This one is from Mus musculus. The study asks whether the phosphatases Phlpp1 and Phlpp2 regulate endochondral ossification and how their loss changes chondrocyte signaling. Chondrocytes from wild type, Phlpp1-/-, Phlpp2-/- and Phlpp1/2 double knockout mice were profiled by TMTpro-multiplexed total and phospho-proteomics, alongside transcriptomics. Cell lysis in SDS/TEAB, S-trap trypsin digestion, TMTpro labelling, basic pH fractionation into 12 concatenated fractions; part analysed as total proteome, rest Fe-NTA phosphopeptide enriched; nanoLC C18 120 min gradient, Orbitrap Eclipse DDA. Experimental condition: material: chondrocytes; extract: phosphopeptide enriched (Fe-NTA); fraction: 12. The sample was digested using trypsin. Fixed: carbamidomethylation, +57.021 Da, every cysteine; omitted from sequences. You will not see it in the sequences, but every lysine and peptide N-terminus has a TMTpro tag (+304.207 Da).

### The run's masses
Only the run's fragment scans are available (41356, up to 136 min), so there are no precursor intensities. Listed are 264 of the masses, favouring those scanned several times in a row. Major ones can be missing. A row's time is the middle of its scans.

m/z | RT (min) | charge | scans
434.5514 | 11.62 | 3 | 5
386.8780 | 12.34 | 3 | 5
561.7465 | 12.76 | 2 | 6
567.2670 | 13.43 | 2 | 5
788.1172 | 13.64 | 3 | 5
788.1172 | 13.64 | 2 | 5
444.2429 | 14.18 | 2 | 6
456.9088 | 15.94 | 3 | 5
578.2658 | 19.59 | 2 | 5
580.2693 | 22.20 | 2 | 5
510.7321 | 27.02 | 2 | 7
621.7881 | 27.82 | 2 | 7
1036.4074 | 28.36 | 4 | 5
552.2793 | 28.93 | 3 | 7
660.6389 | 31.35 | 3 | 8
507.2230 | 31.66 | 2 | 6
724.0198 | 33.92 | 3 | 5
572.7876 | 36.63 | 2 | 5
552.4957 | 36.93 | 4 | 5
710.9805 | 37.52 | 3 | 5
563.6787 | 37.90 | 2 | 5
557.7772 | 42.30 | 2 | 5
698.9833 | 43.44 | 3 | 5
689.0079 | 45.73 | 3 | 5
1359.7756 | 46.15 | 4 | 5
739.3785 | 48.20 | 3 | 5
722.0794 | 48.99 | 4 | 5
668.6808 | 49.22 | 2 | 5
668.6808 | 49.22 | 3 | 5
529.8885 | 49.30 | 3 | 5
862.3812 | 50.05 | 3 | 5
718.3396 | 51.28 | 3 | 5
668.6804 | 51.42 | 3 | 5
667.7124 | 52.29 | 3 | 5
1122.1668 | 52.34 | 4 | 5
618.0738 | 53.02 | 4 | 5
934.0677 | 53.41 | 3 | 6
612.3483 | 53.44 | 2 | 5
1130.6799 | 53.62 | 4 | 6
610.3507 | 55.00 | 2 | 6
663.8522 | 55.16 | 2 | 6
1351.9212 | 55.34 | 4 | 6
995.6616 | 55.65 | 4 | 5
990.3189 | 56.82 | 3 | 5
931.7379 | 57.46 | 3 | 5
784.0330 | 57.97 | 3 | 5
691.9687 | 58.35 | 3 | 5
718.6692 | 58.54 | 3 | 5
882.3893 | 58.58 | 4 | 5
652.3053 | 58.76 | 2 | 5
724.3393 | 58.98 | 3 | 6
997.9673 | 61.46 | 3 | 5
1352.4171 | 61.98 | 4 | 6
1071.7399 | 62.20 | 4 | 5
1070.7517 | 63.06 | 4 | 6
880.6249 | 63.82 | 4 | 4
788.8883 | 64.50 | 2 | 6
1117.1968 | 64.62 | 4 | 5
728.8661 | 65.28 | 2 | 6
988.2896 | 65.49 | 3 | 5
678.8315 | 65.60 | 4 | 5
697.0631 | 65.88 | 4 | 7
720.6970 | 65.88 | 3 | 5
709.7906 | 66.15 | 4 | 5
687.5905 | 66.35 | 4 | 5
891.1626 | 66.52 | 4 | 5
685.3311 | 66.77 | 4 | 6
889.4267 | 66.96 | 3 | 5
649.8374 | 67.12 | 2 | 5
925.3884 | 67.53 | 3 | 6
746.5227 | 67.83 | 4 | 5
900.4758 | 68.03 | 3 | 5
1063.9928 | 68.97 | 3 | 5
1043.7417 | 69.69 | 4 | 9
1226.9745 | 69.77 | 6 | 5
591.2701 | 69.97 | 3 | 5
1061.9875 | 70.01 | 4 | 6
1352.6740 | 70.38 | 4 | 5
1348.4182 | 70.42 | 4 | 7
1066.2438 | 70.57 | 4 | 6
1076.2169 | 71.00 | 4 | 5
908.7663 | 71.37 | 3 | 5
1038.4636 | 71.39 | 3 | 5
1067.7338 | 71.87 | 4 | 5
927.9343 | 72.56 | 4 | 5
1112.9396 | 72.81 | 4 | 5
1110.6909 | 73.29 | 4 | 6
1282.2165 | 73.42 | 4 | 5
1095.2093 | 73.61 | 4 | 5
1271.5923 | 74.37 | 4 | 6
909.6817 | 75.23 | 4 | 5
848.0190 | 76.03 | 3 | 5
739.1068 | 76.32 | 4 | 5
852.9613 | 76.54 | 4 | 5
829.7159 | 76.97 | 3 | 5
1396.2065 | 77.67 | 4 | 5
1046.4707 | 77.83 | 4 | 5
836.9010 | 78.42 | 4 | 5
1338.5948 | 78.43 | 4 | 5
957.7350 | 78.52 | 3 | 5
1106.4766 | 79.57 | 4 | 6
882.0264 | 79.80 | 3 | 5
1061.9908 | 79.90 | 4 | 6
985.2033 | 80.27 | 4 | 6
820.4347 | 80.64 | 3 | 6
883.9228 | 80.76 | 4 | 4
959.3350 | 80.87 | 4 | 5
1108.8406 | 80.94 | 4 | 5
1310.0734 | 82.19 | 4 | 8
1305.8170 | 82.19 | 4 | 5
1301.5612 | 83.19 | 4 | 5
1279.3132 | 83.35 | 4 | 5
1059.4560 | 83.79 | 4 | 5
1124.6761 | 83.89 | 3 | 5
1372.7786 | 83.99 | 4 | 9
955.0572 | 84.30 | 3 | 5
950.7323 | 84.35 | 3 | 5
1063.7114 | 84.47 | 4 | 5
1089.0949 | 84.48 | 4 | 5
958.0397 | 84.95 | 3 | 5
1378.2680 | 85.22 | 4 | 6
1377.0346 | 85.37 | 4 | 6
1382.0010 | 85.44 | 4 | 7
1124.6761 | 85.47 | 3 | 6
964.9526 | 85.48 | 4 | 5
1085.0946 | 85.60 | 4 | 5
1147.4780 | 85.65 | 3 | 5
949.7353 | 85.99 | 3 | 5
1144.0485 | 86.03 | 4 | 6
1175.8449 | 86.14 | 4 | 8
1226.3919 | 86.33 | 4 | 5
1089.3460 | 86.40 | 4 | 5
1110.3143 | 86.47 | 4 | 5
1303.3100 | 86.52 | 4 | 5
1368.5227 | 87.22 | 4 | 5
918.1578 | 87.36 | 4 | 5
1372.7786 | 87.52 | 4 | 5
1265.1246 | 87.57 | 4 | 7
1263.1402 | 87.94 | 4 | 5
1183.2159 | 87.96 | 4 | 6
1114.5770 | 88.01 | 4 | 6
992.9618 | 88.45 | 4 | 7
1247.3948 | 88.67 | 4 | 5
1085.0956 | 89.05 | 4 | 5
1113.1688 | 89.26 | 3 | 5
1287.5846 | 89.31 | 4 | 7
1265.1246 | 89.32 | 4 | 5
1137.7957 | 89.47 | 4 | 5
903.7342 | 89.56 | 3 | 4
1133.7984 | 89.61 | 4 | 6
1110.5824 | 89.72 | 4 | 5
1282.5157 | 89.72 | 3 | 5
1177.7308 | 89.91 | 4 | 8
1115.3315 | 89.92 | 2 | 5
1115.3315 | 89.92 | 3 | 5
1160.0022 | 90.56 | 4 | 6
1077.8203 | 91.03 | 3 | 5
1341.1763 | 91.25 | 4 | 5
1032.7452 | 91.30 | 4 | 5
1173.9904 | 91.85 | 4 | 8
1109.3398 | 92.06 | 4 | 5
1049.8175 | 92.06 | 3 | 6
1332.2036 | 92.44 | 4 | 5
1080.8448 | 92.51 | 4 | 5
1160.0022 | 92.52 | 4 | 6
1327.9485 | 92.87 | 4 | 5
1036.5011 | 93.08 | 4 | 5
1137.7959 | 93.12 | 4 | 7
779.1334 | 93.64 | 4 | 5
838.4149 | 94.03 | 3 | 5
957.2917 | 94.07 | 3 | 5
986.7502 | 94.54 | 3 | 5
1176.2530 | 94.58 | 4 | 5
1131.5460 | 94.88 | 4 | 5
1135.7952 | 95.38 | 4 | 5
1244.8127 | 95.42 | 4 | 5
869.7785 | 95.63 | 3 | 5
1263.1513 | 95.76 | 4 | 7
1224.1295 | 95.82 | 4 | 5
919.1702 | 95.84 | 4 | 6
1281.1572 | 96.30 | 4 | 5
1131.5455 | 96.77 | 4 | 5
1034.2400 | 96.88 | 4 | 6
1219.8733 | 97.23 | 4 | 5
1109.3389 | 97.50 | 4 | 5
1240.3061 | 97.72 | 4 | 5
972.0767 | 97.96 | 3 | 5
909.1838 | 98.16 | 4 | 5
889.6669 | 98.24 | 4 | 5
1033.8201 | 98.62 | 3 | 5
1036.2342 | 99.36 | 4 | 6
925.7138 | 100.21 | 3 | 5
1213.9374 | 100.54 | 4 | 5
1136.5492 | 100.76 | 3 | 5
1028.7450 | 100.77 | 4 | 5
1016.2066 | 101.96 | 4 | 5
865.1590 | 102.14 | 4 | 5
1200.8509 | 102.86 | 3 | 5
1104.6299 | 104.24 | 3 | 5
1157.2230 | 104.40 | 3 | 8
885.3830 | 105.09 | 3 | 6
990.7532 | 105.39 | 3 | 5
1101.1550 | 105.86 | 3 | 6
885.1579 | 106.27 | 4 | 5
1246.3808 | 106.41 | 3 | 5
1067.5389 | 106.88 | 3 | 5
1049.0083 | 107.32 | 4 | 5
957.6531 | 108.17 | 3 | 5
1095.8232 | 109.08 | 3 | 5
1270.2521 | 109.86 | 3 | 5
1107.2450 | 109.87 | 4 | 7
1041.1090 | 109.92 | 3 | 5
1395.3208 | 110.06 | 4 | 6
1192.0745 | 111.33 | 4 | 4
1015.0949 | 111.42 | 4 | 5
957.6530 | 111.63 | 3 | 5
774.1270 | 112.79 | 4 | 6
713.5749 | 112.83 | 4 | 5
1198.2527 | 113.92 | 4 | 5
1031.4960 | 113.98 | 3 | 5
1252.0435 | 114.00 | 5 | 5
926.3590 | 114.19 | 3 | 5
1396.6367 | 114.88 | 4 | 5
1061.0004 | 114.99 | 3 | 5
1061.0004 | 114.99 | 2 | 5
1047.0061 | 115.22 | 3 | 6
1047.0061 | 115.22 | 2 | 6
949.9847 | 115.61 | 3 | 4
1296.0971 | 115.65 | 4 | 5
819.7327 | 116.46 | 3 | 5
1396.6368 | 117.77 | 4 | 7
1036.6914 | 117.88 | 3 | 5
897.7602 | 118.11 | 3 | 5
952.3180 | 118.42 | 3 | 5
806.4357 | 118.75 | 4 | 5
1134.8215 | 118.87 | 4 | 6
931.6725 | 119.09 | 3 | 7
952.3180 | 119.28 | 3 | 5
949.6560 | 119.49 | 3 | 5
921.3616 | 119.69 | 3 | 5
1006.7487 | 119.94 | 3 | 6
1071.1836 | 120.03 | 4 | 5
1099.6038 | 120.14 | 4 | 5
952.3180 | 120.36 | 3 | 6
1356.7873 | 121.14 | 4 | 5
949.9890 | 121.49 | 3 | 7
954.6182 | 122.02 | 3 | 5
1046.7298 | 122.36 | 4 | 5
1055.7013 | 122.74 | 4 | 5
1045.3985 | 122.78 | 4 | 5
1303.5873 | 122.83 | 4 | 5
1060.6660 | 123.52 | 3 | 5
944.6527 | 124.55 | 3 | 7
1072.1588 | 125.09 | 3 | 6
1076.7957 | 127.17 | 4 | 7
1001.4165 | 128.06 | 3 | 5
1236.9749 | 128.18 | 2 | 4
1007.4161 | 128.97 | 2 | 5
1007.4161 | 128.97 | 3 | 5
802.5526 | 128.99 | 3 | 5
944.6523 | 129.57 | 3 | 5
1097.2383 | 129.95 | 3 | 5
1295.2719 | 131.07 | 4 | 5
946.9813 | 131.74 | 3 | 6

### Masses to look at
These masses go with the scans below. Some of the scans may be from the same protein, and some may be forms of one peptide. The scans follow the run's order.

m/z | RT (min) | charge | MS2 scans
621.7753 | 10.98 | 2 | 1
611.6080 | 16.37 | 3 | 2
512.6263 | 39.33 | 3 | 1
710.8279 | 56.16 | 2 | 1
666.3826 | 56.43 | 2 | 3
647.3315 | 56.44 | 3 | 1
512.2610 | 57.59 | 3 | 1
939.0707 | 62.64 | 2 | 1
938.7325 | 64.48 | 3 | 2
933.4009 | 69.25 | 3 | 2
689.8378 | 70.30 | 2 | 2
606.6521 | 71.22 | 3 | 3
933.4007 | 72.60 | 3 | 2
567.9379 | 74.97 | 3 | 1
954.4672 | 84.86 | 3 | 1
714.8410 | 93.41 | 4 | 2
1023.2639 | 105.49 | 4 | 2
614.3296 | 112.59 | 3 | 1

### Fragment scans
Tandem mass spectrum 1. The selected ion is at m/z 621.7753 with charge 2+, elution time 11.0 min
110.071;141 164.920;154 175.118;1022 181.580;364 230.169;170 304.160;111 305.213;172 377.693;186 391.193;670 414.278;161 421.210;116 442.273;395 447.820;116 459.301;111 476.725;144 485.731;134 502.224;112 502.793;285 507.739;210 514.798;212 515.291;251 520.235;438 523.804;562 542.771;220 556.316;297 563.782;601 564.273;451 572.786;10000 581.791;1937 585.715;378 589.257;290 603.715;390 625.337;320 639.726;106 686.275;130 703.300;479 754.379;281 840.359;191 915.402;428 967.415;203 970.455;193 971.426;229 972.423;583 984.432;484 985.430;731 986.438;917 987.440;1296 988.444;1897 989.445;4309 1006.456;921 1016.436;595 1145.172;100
Interpretation: HNS[Phospho]ESER, probability 99%
Source protein: Katanin p80 WD40 repeat-containing subunit B1 (Katnb1, Q8BG40)
Assignments: immonium H at 110.071, y1 at 175.118, y2 at 304.160, whole tag at 305.213, b4-98^2+ at 377.693, y3 at 391.193, a1 at 414.278, b5-98^2+ at 421.210, b1 at 442.273, b6-98^2+ at 485.731, y4-18 at 502.224, y4 at 520.235, b2 at 556.316, p-98^2+ at 572.786, y5-98 at 589.257, b3-98 at 625.337, y6-98 at 703.300, b4-98 at 754.379, b6-98 at 970.455

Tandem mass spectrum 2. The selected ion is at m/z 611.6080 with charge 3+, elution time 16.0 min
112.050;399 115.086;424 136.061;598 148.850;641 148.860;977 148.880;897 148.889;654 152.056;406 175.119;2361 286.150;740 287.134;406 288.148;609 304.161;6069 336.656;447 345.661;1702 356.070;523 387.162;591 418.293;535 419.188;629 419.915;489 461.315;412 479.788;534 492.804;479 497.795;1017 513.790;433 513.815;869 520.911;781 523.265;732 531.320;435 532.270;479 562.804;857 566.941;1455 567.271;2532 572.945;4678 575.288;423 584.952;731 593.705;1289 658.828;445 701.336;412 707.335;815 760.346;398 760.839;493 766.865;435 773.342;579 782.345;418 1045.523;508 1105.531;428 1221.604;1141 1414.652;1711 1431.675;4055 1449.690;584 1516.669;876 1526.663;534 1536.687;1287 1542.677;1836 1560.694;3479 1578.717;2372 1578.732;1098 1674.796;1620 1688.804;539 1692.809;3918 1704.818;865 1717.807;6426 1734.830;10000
Interpretation: RSPS[Phospho]SEDDRDER, probability 35%; else RSPSS[Phospho]EDDRDER, probability 35%; else RS[Phospho]PSSEDDRDER, probability 30%
Same sequence; the site is what is uncertain.
Source protein: Katanin p80 WD40 repeat-containing subunit B1 (Katnb1, Q8BG40)
Assignments under the best match: y1 at 175.119, y2-18 at 286.150, y2-17 at 287.134, y4^2+ at 288.148, y2 at 304.161, y5-18^2+ at 336.656, y5^2+ at 345.661, int. DDR at 387.162, y3 at 419.188, b1 at 461.315, b7-98^2+ at 523.265, b2-17 at 531.320, y4 at 575.288, b9-98^2+ at 658.828, b7-98 at 1045.523, b10-98 at 1431.675

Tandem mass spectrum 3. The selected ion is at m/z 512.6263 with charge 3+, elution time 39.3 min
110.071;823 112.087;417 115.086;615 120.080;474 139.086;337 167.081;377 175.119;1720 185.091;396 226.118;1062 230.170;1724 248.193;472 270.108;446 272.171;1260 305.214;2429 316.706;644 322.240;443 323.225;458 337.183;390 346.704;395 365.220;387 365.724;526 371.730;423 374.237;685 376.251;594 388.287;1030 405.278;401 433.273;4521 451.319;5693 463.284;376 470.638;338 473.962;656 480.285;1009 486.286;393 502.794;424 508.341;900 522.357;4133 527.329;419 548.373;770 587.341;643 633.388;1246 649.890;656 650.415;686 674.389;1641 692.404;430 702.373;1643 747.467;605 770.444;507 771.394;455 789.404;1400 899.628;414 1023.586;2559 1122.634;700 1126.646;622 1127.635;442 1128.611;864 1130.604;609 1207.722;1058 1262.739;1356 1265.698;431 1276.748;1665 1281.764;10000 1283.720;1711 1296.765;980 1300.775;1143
Interpretation: QPGDSPQAK, probability 99%
Source protein: Epidermal growth factor receptor kinase substrate 8-like protein 2 (Eps8l2, Q99K30)
Assignments: int. PGD at 270.108, whole tag at 305.214, y4-17^2+ at 365.724, y4^2+ at 374.237, a1 at 405.278, b1 at 433.273, y1 at 451.319, y2 at 522.357, b3 at 587.341, y3-17 at 633.388, y3 at 650.415, b4 at 702.373, y4 at 747.467, b5-18 at 771.394, b5 at 789.404

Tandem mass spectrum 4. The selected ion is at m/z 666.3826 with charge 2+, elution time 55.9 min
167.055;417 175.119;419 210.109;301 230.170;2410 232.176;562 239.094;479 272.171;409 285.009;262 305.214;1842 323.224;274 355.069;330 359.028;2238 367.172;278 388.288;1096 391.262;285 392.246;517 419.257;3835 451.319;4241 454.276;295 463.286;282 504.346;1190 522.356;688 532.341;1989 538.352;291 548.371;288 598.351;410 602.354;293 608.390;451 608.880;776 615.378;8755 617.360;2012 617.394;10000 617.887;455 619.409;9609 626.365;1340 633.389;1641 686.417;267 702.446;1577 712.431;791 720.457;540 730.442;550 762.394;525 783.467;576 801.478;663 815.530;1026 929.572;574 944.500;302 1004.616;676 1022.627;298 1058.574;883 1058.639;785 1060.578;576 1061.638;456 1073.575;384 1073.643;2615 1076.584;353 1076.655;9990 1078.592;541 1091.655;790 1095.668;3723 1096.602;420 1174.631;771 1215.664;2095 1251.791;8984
Interpretation: AGVT[Phospho]APK, probability 90%
Source protein: Ankyrin repeat and LEM domain-containing protein 2 (Ankle2, Q6P1H6)
Assignments: whole tag at 305.214, y1 at 451.319, a3 at 504.346, b3 at 532.341, y2 at 548.371, b4-98 at 615.378, p-98^2+ at 617.394, y3 at 619.409, b5-98 at 686.417, y4-98 at 702.446, b6-98 at 783.467

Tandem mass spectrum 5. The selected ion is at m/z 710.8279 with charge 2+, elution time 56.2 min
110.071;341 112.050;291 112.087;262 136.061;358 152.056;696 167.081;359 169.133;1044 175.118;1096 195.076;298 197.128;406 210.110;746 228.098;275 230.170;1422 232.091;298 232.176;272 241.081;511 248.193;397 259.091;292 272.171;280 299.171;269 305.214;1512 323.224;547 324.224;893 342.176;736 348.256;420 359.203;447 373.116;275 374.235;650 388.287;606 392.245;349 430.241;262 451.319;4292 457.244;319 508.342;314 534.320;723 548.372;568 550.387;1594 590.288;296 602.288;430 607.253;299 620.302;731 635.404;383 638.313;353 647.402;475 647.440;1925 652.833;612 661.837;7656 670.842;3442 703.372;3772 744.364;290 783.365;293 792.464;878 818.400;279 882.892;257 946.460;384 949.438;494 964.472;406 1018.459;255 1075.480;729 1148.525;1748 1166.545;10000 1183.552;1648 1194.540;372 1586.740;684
Interpretation: S[Phospho]MDLGSSPSR, probability 99%
Source protein: Partitioning defective 3 homolog (Pard3, B7ZNY3)
Assignments: immonium R-17 at 112.087, y1 at 175.118, int. GSS at 232.091, whole tag at 305.214, y3-17 at 342.176, y3 at 359.203, y6 at 590.288, b3-98 at 620.302, p-98^2+ at 661.837, y7 at 703.372, y8 at 818.400, y9 at 949.438, b7-98 at 964.472

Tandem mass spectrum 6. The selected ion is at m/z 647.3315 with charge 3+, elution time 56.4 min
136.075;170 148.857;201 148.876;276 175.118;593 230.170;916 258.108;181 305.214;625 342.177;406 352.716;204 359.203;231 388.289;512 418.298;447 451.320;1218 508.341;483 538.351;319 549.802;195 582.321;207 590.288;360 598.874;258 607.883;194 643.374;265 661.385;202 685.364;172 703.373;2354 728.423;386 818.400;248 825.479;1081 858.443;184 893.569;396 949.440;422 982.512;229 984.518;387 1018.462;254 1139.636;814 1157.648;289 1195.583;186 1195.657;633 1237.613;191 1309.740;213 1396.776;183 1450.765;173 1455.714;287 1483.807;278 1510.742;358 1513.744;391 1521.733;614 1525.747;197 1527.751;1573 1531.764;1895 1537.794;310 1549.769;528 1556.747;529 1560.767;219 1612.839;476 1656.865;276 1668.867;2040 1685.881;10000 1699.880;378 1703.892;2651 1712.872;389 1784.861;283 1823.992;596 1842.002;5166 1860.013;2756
Compared with scan 5, the neutral mass is about 519.33 Da heavier. Recurring here: scan 5's y1, y3, y6, y7, y8 and y9.
Interpretation: SKS[Phospho]MDLGSSPSR, probability 80%; else S[Phospho]KSMDLGSSPSR, probability 10%
Same sequence; the site is what is uncertain.
Source protein: Partitioning defective 3 homolog (Pard3, B7ZNY3)
Assignments under the best match: y1 at 175.118, whole tag at 305.214, y3-17 at 342.177, y3 at 359.203, y6 at 590.288, y7-18 at 685.364, y7 at 703.373, y8 at 818.400, b3-98 at 893.569, y9 at 949.440, y10-98 at 1018.462, b5-98 at 1139.636, b5 at 1237.613, b7-98 at 1309.740, b8-98 at 1396.776, y11-98 at 1450.765, b9-98 at 1483.807

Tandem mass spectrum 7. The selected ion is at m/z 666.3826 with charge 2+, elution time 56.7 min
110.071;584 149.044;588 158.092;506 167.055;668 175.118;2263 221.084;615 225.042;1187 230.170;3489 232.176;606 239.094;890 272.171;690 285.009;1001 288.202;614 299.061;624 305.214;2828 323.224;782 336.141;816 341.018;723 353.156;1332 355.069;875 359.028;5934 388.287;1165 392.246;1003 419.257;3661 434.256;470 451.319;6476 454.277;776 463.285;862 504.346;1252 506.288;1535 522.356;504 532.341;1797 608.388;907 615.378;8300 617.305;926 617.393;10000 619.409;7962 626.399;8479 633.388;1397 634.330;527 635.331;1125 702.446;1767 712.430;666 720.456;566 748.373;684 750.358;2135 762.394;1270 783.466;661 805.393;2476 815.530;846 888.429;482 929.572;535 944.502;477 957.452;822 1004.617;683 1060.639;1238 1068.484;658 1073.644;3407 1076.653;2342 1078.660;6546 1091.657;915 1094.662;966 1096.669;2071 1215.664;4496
Interpretation: AGVT[Phospho]PAK, probability 65%; else AGVT[Phospho]APK, probability 10%
These differ by one swap of neighbours.
Assignments under the best match: whole tag at 305.214, y1 at 451.319, a3 at 504.346, y2 at 522.356, b3 at 532.341, b4-98 at 615.378, p-98^2+ at 617.393, y3 at 619.409, y4-98 at 702.446, b5-98 at 712.430, b6-98 at 783.466

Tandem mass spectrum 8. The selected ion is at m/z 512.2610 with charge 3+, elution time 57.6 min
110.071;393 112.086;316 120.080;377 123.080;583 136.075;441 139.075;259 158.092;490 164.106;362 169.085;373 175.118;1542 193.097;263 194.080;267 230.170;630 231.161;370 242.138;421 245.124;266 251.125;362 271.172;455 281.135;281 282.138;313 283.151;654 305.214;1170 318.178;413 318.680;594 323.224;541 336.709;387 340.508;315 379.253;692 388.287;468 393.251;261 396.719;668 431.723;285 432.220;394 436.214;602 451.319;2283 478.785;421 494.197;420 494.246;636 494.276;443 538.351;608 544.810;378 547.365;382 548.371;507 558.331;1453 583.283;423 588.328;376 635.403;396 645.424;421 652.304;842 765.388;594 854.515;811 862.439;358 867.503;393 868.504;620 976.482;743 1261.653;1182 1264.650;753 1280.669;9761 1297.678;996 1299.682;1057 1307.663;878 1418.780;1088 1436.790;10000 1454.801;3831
Interpretation: RGGPIS[Phospho]FSSSR, probability 99%
Source protein: Myosin-10 (Myh10, Q61879)
Assignments: immonium R-17 at 112.086, immonium F at 120.080, y1-17 at 158.092, y1 at 175.118, b1^2+ at 231.161, y2-17 at 245.124, whole tag at 305.214, b4^2+ at 336.709, b5^2+ at 393.251, y8-98^2+ at 431.723, y4 at 436.214, b8-98^2+ at 544.810, a3 at 547.365, b3-17 at 558.331, y5 at 583.283, b9-98^2+ at 588.328, y6-98 at 652.304, y7-98 at 765.388, b6-98 at 854.515, y8-98 at 862.439, y10-98 at 976.482

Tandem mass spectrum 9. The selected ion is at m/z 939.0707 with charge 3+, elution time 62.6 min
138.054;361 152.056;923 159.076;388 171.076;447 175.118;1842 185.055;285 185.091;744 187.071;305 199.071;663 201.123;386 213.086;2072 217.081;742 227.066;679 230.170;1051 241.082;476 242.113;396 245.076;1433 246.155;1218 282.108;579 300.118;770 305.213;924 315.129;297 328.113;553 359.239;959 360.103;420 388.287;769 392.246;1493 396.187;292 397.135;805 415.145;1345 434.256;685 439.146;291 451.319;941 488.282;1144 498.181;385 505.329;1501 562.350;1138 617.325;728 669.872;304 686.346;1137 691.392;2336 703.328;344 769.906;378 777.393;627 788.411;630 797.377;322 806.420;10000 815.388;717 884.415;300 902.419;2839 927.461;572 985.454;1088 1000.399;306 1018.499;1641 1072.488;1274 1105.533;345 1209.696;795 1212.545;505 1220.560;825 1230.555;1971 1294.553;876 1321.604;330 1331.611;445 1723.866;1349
Interpretation: SLGEDPDSDTTGTSM[Oxidation]SES[Phospho]EELAR selected as M+1, probability 98%
Source protein: Opioid growth factor receptor (Ogfr, Q99PG2)
Assignments: int. TG at 159.076, y1 at 175.118, int. DP-28 at 185.091, int. GE at 187.071, int. DT-18 at 199.071, int. DP at 213.086, int. DT at 217.081, int. ED-18 at 227.066, int. ED at 245.076, y2 at 246.155, int. PDS-18 at 282.108, int. PDS at 300.118, whole tag at 305.213, int. DPD at 328.113, y3 at 359.239, b1 at 392.246, int. DPDS at 415.145, y4 at 488.282, b2 at 505.329, b3 at 562.350, y5 at 617.325, y6-98 at 686.346, b4 at 691.392, b5-18 at 788.411, b5 at 806.420, y7-98 at 815.388, y8-98 at 902.419, y8 at 1000.399, b7 at 1018.499, b8 at 1105.533, b9 at 1220.560, y12-98 at 1294.553, b10 at 1321.604

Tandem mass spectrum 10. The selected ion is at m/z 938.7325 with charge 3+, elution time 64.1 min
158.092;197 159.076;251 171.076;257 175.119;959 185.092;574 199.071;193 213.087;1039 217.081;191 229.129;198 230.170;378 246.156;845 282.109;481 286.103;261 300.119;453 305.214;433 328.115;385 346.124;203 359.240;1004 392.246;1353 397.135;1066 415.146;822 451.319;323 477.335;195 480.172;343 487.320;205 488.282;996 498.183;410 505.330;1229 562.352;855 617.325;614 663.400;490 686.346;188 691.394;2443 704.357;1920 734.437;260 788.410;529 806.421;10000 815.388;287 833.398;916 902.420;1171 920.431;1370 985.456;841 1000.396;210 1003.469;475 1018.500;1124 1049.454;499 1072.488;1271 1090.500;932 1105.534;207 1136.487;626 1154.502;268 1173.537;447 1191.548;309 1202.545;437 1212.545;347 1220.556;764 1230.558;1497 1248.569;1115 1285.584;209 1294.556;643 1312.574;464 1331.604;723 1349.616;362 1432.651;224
Interpretation: SLGEDPDSDTTGTSM[Oxidation]S[Phospho]ESEELAR, probability 75%; else SLGEDPDSDTT[Phospho]GTSM[Oxidation]SESEELAR, probability 10%
Same sequence; the site is what is uncertain.
Source protein: Opioid growth factor receptor (Ogfr, Q99PG2)
Assignments under the best match: y1-17 at 158.092, int. TG at 159.076, y1 at 175.119, int. DP-28 at 185.092, int. DT-18 at 199.071, int. DP at 213.087, int. DT at 217.081, y2-17 at 229.129, y2 at 246.156, int. PDS-18 at 282.109, int. PDS at 300.119, whole tag at 305.214, int. DPD at 328.115, int. ESE at 346.124, y3 at 359.240, b1 at 392.246, int. DPDS at 415.146, a2 at 477.335, b2-18 at 487.320, y4 at 488.282, b2 at 505.330, b3 at 562.352, y5 at 617.325, a4 at 663.400, y6-18 at 686.346, b4 at 691.394, y6 at 704.357, b5-18 at 788.410, b5 at 806.421, y7-18 at 815.388, y7 at 833.398, y8-98 at 902.420, y8 at 1000.396, b7 at 1018.500, y9-98 at 1049.454, b8 at 1105.534, y10-98 at 1136.487, b9-18 at 1202.545, b9 at 1220.556, y12-98 at 1294.556

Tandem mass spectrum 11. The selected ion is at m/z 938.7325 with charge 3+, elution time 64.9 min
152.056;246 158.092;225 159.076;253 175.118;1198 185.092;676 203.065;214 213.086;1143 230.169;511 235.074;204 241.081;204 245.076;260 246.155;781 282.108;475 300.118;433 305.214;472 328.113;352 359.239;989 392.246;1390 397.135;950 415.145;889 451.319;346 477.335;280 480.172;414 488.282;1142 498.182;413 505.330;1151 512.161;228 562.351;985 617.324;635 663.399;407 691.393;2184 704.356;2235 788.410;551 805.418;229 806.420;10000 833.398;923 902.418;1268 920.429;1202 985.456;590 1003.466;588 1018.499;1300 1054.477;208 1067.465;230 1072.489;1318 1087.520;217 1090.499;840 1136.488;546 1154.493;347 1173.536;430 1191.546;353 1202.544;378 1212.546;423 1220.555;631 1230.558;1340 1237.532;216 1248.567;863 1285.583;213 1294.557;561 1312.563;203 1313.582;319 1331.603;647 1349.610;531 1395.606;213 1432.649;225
Interpretation: SLGEDPDSDTTGTS[Phospho]M[Oxidation]SESEELAR, probability 35%; else SLGEDPDSDTTGT[Phospho]SM[Oxidation]SESEELAR, probability 30%; else SLGEDPDSDTT[Phospho]GTSM[Oxidation]SESEELAR, probability 25%; else SLGEDPDSDT[Phospho]TGTSM[Oxidation]SESEELAR, probability 10%
Same sequence; the site is what is uncertain.
Source protein: Opioid growth factor receptor (Ogfr, Q99PG2)
Assignments under the best match: y1-17 at 158.092, int. TG at 159.076, y1 at 175.118, int. DP-28 at 185.092, int. DS at 203.065, int. DP at 213.086, int. M[Oxidation]S at 235.074, int. ED at 245.076, y2 at 246.155, int. PDS-18 at 282.108, int. PDS at 300.118, whole tag at 305.214, int. DPD at 328.113, y3 at 359.239, b1 at 392.246, int. DPDS at 415.145, a2 at 477.335, y4 at 488.282, b2 at 505.330, b3 at 562.351, y5 at 617.324, a4 at 663.399, b4 at 691.393, y6 at 704.356, b5-18 at 788.410, b5 at 806.420, y7 at 833.398, y8-18 at 902.418, y8 at 920.429, y9-64 at 1003.466, b7 at 1018.499, y9 at 1067.465, b8-18 at 1087.520, y10-98 at 1136.488, b9-18 at 1202.544, b9 at 1220.555, y11-98 at 1237.532, y12-98 at 1294.557, y13-98 at 1395.606

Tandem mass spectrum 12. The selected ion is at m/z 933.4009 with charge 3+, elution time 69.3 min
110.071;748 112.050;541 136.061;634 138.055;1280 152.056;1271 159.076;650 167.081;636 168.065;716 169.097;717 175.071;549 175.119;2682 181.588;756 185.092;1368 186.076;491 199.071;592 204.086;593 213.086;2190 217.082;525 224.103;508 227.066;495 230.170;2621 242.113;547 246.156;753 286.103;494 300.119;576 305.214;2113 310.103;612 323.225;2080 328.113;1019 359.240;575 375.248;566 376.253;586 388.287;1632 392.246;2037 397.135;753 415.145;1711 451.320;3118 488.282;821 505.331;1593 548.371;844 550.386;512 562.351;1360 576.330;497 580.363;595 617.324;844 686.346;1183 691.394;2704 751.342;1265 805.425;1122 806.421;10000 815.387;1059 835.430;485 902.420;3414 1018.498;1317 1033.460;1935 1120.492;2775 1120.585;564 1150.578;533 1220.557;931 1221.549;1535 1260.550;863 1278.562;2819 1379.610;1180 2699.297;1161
Interpretation: SLGEDPDSDTTGTSMSES[Phospho]EELAR, probability 98%
Source protein: Opioid growth factor receptor (Ogfr, Q99PG2)
Assignments: int. TG at 159.076, y1 at 175.119, int. DP-28 at 185.092, int. DT-18 at 199.071, int. DP at 213.086, int. DT at 217.082, y2 at 246.156, int. PDS at 300.119, whole tag at 305.214, int. DPD at 328.113, y3 at 359.240, b1 at 392.246, int. DPDS at 415.145, y4 at 488.282, b2 at 505.331, b3 at 562.351, y5 at 617.324, y6-98 at 686.346, b4 at 691.394, b5 at 806.421, y7-98 at 815.387, y8-98 at 902.420, b7 at 1018.498, y9-98 at 1033.460, y10-98 at 1120.492, b9 at 1220.557, y11-98 at 1221.549, y12-98 at 1278.562, y13-98 at 1379.610

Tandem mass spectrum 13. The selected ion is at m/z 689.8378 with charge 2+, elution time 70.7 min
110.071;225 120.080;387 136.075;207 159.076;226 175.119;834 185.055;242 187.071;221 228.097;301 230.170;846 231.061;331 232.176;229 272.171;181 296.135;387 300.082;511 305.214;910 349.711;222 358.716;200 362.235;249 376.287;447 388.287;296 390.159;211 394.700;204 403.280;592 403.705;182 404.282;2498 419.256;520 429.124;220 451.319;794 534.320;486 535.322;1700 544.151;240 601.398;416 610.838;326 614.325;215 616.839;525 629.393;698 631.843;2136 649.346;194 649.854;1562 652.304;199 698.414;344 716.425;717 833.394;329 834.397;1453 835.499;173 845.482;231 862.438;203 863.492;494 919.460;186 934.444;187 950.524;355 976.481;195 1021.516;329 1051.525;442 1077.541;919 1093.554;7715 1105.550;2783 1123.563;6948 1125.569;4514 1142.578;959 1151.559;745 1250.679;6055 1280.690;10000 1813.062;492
Interpretation: GGPISFSS[Phospho]SR, probability 45%; else GGPISFSSS[Phospho]R, probability 40%
Same sequence; the site is what is uncertain.
Source protein: Myosin-10 (Myh10, Q61879)
Assignments under the best match: immonium F at 120.080, y1 at 175.119, whole tag at 305.214, b1 at 362.235, b2 at 419.256, a4 at 601.398, b4 at 629.393, y6-98 at 652.304, b5-18 at 698.414, b5 at 716.425, a6 at 835.499, b6-18 at 845.482, y8-98 at 862.438, b6 at 863.492, y9-98 at 919.460, b7 at 950.524

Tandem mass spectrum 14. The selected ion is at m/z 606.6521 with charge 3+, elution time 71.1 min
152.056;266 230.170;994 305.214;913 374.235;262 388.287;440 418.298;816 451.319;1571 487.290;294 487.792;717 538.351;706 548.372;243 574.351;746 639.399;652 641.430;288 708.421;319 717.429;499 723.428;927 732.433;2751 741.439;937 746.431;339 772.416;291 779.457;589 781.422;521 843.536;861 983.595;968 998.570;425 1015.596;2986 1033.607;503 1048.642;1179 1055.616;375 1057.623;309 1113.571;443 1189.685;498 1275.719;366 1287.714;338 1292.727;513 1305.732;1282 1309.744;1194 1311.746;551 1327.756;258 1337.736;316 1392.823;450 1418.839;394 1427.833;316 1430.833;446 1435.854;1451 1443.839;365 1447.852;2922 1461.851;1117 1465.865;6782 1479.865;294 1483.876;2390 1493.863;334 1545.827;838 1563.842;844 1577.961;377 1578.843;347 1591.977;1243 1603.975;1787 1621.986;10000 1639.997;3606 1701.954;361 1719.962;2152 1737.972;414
Interpretation: LSS[Phospho]LRAS[Phospho]TSK, probability 55%; else LS[Phospho]SLRAS[Phospho]TSK, probability 30%
Same sequence; the site is what is uncertain.
Source protein: Small ribosomal subunit protein eS6 (Rps6, P62754)
Assignments under the best match: whole tag at 305.214, b1 at 418.298, y1 at 451.319, y2 at 538.351, b3-98 at 574.351, y3 at 639.399, y4-98 at 708.421, y5-98 at 779.457, b5-98 at 843.536, y7-98 at 1048.642

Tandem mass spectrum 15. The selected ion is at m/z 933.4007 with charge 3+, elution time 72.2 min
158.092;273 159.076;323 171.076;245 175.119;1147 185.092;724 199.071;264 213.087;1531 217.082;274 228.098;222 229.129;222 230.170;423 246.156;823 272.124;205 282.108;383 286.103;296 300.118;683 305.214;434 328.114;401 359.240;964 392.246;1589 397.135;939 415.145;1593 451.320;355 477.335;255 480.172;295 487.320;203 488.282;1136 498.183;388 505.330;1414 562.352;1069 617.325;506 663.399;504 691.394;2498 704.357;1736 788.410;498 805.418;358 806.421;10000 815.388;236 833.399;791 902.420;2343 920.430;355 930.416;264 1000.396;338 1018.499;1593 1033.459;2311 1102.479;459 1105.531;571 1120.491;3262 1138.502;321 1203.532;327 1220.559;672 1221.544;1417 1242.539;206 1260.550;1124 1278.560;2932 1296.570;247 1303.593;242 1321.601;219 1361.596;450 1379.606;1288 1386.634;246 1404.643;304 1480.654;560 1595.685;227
Same precursor as scan 12, but 3 min later. A modification may sit on another residue here, which would move the fragments between the two sites. The peaks in common include scan 12's b5, b7, b9, y1, y2, y3, y4 and y5.
Interpretation: SLGEDPDSDTTGTSMS[Phospho]ESEELAR, probability 98%
Source protein: Opioid growth factor receptor (Ogfr, Q99PG2)
Assignments: y1-17 at 158.092, int. TG at 159.076, y1 at 175.119, int. DP-28 at 185.092, int. DT-18 at 199.071, int. DP at 213.087, int. DT at 217.082, y2-17 at 229.129, y2 at 246.156, int. PDS-18 at 282.108, int. PDS at 300.118, whole tag at 305.214, int. DPD at 328.114, y3 at 359.240, b1 at 392.246, int. DPDS at 415.145, a2 at 477.335, b2-18 at 487.320, y4 at 488.282, b2 at 505.330, b3 at 562.352, y5 at 617.325, a4 at 663.399, b4 at 691.394, y6 at 704.357, b5-18 at 788.410, b5 at 806.421, y7-18 at 815.388, y7 at 833.399, y8-98 at 902.420, y8 at 1000.396, b7 at 1018.499, y9-98 at 1033.459, b8 at 1105.531, y10-98 at 1120.491, b9 at 1220.559, y11-98 at 1221.544, y12-98 at 1278.560, b10-18 at 1303.593, b10 at 1321.601, y13-98 at 1379.606, b11-18 at 1404.643, y14-98 at 1480.654, y15-98 at 1595.685

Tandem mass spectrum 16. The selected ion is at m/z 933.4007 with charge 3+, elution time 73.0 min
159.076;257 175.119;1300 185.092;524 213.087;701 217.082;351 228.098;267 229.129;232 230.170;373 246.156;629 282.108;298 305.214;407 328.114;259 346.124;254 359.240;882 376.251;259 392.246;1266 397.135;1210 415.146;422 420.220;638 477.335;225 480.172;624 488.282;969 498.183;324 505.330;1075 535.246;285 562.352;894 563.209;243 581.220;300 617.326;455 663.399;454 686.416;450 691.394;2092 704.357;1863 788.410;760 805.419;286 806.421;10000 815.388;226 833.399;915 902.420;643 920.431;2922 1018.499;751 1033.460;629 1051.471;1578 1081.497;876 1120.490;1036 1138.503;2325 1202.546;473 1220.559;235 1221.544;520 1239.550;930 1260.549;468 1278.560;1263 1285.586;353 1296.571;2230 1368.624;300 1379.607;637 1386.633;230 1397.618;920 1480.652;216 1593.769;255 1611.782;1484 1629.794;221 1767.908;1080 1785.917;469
Interpretation: SLGEDPDSDT[Phospho]TGTSMSESEELAR, probability 45%; else SLGEDPDSDTT[Phospho]GTSMSESEELAR, probability 30%; else SLGEDPDS[Phospho]DTTGTSMSESEELAR, probability 15%
Same sequence; the site is what is uncertain.
Source protein: Opioid growth factor receptor (Ogfr, Q99PG2)
Assignments under the best match: int. TG at 159.076, y1 at 175.119, int. DP-28 at 185.092, int. DP at 213.087, int. SE at 217.082, y2-17 at 229.129, y2 at 246.156, whole tag at 305.214, int. DPD at 328.114, int. ESE at 346.124, y3 at 359.240, b1 at 392.246, int. DPDS at 415.146, a2 at 477.335, y4 at 488.282, b2 at 505.330, b3 at 562.352, y5 at 617.326, a4 at 663.399, b4 at 691.394, y6 at 704.357, b5-18 at 788.410, b5 at 806.421, y7-18 at 815.388, y7 at 833.399, y8-18 at 902.420, y8 at 920.431, b7 at 1018.499, y9-18 at 1033.460, y9 at 1051.471, y10-18 at 1120.490, y10 at 1138.503, b9-18 at 1202.546, b9 at 1220.559, y11-18 at 1221.544, y11 at 1239.550, y12-18 at 1278.560, y12 at 1296.571, y13-18 at 1379.607, y13 at 1397.618, y14-98 at 1480.652

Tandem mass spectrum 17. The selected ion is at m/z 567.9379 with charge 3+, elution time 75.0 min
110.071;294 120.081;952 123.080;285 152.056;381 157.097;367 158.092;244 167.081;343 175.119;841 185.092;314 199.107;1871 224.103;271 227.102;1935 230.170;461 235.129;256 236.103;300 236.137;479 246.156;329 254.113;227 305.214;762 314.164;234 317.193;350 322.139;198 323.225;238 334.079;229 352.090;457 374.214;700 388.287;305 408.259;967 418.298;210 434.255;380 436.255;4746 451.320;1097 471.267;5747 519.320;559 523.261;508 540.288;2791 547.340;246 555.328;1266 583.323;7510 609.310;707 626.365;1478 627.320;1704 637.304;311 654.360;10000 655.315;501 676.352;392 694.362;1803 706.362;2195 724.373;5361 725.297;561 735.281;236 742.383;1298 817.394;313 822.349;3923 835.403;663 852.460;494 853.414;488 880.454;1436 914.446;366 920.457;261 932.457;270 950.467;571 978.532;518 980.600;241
Interpretation: MFAPEPSS[Phospho]PGAAR, probability 98%
Source protein: GTP-binding protein 1 (Gtpbp1, O08582)
Assignments: immonium F at 120.081, int. PS-28 at 157.097, y1-17 at 158.092, int. PS-18 at 167.081, y1 at 175.119, int. PS at 185.092, int. PE-28 at 199.107, int. PE at 227.102, y5^2+ at 236.137, y2 at 246.156, whole tag at 305.214, y7-98^2+ at 314.164, y3 at 317.193, int. PSS[Phospho]-18 at 334.079, int. PSS[Phospho] at 352.090, y4 at 374.214, a1 at 408.259, b1 at 436.255, y5 at 471.267, y6-98 at 540.288, a2 at 555.328, b2 at 583.323, a3 at 626.365, y7-98 at 627.320, b3 at 654.360, y8-98 at 724.373, y7 at 725.297, y8 at 822.349, a5 at 852.460, y9-98 at 853.414, b5 at 880.454, y10-98 at 950.467

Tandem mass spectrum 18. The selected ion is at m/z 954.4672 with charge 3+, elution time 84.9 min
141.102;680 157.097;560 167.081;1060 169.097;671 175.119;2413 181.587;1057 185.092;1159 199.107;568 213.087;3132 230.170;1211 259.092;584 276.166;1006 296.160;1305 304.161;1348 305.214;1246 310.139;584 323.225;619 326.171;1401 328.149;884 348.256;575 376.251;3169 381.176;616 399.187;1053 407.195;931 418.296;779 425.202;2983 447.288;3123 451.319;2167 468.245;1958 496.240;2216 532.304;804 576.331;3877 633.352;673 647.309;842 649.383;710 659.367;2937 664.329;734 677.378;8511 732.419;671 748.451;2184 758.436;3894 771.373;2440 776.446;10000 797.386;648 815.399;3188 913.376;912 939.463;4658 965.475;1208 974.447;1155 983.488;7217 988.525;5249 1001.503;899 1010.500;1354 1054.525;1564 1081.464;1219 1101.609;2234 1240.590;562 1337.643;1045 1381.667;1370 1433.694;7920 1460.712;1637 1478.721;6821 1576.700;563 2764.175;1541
Interpretation: AAETVPDLPSPPTEAPAPAS[Phospho]NTSTR, probability 50%; else AAETVPDLPSPPTEAPAPASNTS[Phospho]TR, probability 30%; else AAETVPDLPSPPTEAPAPASNT[Phospho]STR, probability 20%
Same sequence; the site is what is uncertain.
Source protein: TOM1-like protein 2 (Tom1l2, Q5SRX1)
Assignments under the best match: int. AP-28 at 141.102, int. PS-28 at 157.097, int. PS-18 at 167.081, int. AP at 169.097, y1 at 175.119, int. PS at 185.092, int. PT at 199.107, int. PD at 213.087, y2 at 276.166, int. PPT at 296.160, whole tag at 305.214, int. PTE-18 at 310.139, int. PDL at 326.171, int. PTE at 328.149, a1 at 348.256, b1 at 376.251, int. PTEA at 399.187, int. PPTE at 425.202, b2 at 447.288, int. PPTEA at 496.240, b3 at 576.331, y6-98 at 647.309, a4 at 649.383, b4-18 at 659.367, b4 at 677.378, a5 at 748.451, b5-18 at 758.436, b5 at 776.446, y8-98 at 815.399, y8 at 913.376, y10-98 at 983.488, b7 at 988.525, y11-98 at 1054.525, y10 at 1081.464, b8 at 1101.609, y14-98 at 1381.667, y15-98 at 1478.721, y15 at 1576.700

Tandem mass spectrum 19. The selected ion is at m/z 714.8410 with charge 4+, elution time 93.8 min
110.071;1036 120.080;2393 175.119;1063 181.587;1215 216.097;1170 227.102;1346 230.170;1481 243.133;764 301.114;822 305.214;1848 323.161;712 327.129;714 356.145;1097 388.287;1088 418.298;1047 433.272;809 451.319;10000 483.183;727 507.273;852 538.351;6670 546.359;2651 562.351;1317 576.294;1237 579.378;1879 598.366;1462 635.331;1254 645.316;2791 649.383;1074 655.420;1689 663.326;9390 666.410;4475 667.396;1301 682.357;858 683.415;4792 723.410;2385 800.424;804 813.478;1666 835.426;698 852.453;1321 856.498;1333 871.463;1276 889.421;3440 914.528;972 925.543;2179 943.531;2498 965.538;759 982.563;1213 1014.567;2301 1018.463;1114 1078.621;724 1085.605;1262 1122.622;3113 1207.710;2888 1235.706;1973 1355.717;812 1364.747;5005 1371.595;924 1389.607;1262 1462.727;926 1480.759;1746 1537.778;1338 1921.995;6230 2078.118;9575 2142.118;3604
Interpretation: QLHIEGAS[Phospho]LELS[Phospho]DDDTESK selected as M+1, probability 75%; else QLHIEGAS[Phospho]LELSDDDT[Phospho]ESK selected as M+1, probability 15%
Same sequence; the site is what is uncertain.
Source protein: Myosin-10 (Myh10, Q61879)
Assignments under the best match: immonium H at 110.071, whole tag at 305.214, b1 at 433.272, y1 at 451.319, y2 at 538.351, b2 at 546.359, y3-18 at 649.383, a3 at 655.420, y3 at 667.396, b3 at 683.415, b5 at 925.543, b6-17 at 965.538, b6 at 982.563, b8-98 at 1122.622, b9-98 at 1235.706, b10-98 at 1364.747, b10 at 1462.727

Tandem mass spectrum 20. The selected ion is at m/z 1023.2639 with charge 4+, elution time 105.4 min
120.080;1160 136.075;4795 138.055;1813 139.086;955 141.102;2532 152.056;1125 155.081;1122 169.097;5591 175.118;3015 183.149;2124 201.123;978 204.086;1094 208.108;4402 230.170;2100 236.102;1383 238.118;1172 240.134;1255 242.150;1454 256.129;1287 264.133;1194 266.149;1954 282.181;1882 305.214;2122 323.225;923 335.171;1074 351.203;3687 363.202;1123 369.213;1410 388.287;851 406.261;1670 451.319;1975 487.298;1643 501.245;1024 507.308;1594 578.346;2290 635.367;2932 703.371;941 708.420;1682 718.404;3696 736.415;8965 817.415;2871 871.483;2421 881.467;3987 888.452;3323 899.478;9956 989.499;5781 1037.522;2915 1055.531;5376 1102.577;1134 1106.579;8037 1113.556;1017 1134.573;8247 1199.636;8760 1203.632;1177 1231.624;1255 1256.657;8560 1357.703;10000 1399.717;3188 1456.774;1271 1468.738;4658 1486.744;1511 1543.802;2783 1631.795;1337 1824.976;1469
Interpretation: TTAGTYSS[Phospho]PPPASYSTLQAPALSVTGPITANSEQIAR, probability 75%; else TTAGTYS[Phospho]SPPPASYSTLQAPALSVTGPITANSEQIAR, probability 20%
Same sequence; the site is what is uncertain.
Source protein: TOM1-like protein 2 (Tom1l2, Q5SRX1)
Assignments under the best match: immonium Y at 136.075, int. PA-28 at 141.102, int. GP at 155.081, int. PA at 169.097, y1 at 175.118, int. LS at 201.123, int. PAS-18 at 238.118, int. APA at 240.134, int. LQ at 242.150, int. PAS at 256.129, int. PPA at 266.149, int. PAL at 282.181, whole tag at 305.214, int. PPPA at 363.202, int. PALS at 369.213, b1 at 406.261, y4 at 487.298, b2 at 507.308, b3 at 578.346, b4 at 635.367, y6 at 703.371, a5 at 708.420, b5-18 at 718.404, b5 at 736.415, y7 at 817.415, a6 at 871.483, b6-18 at 881.467, y8 at 888.452, b6 at 899.478, y9 at 989.499, b8-98 at 1055.531, y10 at 1102.577, y11 at 1199.636, y12 at 1256.657, y13 at 1357.703, y14 at 1456.774, y15 at 1543.802, y18 at 1824.976

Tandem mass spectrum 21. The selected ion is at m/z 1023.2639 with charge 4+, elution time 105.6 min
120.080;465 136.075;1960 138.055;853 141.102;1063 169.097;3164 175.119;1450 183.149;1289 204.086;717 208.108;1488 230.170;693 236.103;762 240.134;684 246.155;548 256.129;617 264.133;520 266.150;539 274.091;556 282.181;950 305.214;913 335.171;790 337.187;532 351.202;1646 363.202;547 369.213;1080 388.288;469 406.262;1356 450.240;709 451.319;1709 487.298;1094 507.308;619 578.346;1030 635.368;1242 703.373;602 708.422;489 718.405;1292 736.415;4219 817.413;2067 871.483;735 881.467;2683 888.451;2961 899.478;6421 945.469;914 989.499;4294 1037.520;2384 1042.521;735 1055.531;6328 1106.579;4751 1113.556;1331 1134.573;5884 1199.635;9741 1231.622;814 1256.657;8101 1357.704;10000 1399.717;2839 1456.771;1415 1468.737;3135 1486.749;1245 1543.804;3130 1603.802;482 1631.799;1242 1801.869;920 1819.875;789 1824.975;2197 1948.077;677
Interpretation: TTAGTYSS[Phospho]PPPASYSTLQAPALSVTGPITANSEQIAR, probability 75%; else TTAGTYS[Phospho]SPPPASYSTLQAPALSVTGPITANSEQIAR, probability 20%
Same sequence; the site is what is uncertain.
Source protein: TOM1-like protein 2 (Tom1l2, Q5SRX1)
Assignments under the best match: immonium Y at 136.075, int. PA-28 at 141.102, int. PA at 169.097, y1 at 175.119, int. APA at 240.134, y2 at 246.155, int. PAS at 256.129, int. PPA at 266.150, int. PAL at 282.181, whole tag at 305.214, int. PPPA at 363.202, int. PALS at 369.213, b1 at 406.262, y4 at 487.298, b2 at 507.308, b3 at 578.346, b4 at 635.368, y6 at 703.373, a5 at 708.422, b5-18 at 718.405, b5 at 736.415, y7 at 817.413, a6 at 871.483, b6-18 at 881.467, y8 at 888.451, b6 at 899.478, y9 at 989.499, b8-98 at 1055.531, y11 at 1199.635, y12 at 1256.657, y13 at 1357.704, y14 at 1456.771, y15 at 1543.804, y18 at 1824.975

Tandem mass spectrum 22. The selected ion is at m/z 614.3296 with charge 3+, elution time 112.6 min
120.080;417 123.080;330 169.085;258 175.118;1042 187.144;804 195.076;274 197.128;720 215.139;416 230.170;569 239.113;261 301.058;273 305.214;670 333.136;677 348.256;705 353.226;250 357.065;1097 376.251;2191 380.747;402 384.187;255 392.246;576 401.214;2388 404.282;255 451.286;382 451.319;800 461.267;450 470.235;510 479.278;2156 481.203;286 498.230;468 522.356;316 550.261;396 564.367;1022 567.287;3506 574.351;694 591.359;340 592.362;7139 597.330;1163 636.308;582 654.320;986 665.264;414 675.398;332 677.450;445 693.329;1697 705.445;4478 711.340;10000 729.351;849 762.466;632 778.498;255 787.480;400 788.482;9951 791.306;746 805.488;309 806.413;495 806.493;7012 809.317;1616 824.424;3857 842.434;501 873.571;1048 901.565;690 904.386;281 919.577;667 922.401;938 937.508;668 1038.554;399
Interpretation: SSLLTILGSPS[Phospho]PER, probability 99%
Source protein: Coiled-coil domain-containing protein 102A (Ccdc102a, Q3TMW1)
Assignments: y1 at 175.118, int. LT-28 at 187.144, int. LT-18 at 197.128, int. LT at 215.139, whole tag at 305.214, y5^2+ at 333.136, y3-17 at 384.187, b1 at 392.246, y3 at 401.214, a2 at 451.286, b2-18 at 461.267, y4-98 at 470.235, b2 at 479.278, a3 at 564.367, y5-98 at 567.287, b3-18 at 574.351, b3 at 592.362, y6-98 at 654.320, y5 at 665.264, a4 at 677.450, b4 at 705.445, y7-98 at 711.340, a5 at 778.498, b5-18 at 788.482, y7-18 at 791.306, b5 at 806.493, y7 at 809.317, y8-98 at 824.424, b6-18 at 901.565, y8-18 at 904.386, b6 at 919.577, y8 at 922.401, y9-98 at 937.508, y10-98 at 1038.554

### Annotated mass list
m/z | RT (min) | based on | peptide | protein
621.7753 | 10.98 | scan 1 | HNS[Phospho]ESER | Katnb1
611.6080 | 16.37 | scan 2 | RSPS[Phospho]SEDDRDER (site uncertain) | Katnb1
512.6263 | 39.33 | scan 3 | QPGDSPQAK | Eps8l2
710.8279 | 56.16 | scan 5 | S[Phospho]MDLGSSPSR | Pard3
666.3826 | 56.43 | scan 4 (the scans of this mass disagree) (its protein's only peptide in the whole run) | AGVT[Phospho]APK | Ankle2 (rests on one peptide)
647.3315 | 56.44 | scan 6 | SKS[Phospho]MDLGSSPSR (site uncertain) | Pard3
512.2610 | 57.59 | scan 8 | RGGPIS[Phospho]FSSSR | Myh10
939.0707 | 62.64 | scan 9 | SLGEDPDSDTTGTSM[Oxidation]SES[Phospho]EELAR selected as M+1 | Ogfr
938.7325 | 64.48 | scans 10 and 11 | SLGEDPDSDTTGTSM[Oxidation]S[Phospho]ESEELAR (site uncertain) | Ogfr
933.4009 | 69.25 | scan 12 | SLGEDPDSDTTGTSMSES[Phospho]EELAR | Ogfr
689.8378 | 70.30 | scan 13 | GGPISFSS[Phospho]SR (site uncertain) | Myh10
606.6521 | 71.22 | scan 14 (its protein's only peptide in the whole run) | LSS[Phospho]LRAS[Phospho]TSK (site uncertain) | Rps6 (rests on one peptide)
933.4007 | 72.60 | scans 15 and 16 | SLGEDPDSDTTGTSMS[Phospho]ESEELAR | Ogfr
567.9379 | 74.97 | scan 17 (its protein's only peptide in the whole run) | MFAPEPSS[Phospho]PGAAR | Gtpbp1 (rests on one peptide)
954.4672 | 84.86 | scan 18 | AAETVPDLPSPPTEAPAPAS[Phospho]NTSTR (site uncertain) | Tom1l2
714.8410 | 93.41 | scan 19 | QLHIEGAS[Phospho]LELS[Phospho]DDDTESK selected as M+1 (site uncertain) | Myh10
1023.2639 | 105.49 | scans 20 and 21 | TTAGTYSS[Phospho]PPPASYSTLQAPALSVTGPITANSEQIAR (site uncertain) | Tom1l2
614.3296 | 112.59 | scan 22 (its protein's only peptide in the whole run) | SSLLTILGSPS[Phospho]PER | Ccdc102a (rests on one peptide)

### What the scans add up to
- Scans 1 and 2: 2 peptides of Katanin p80 WD40 repeat-containing subunit B1 (Katnb1, Q8BG40). These scans cover residues 352-370 of its 658 residues.
- Scans 5 and 6: 2 peptides of Partitioning defective 3 homolog (Pard3, B7ZNY3). These scans cover residues 847-858 of its 1319 residues.
- Scans 8, 13 and 19: 3 peptides of Myosin-10 (Myh10, Q61879). These scans cover residues 1930-1940 and 1945-1963 of its 1976 residues.
- Scans 18, 20 and 21: 2 peptides of TOM1-like protein 2 (Tom1l2, Q5SRX1). These scans cover residues 187-223 and 470-494 of its 507 residues.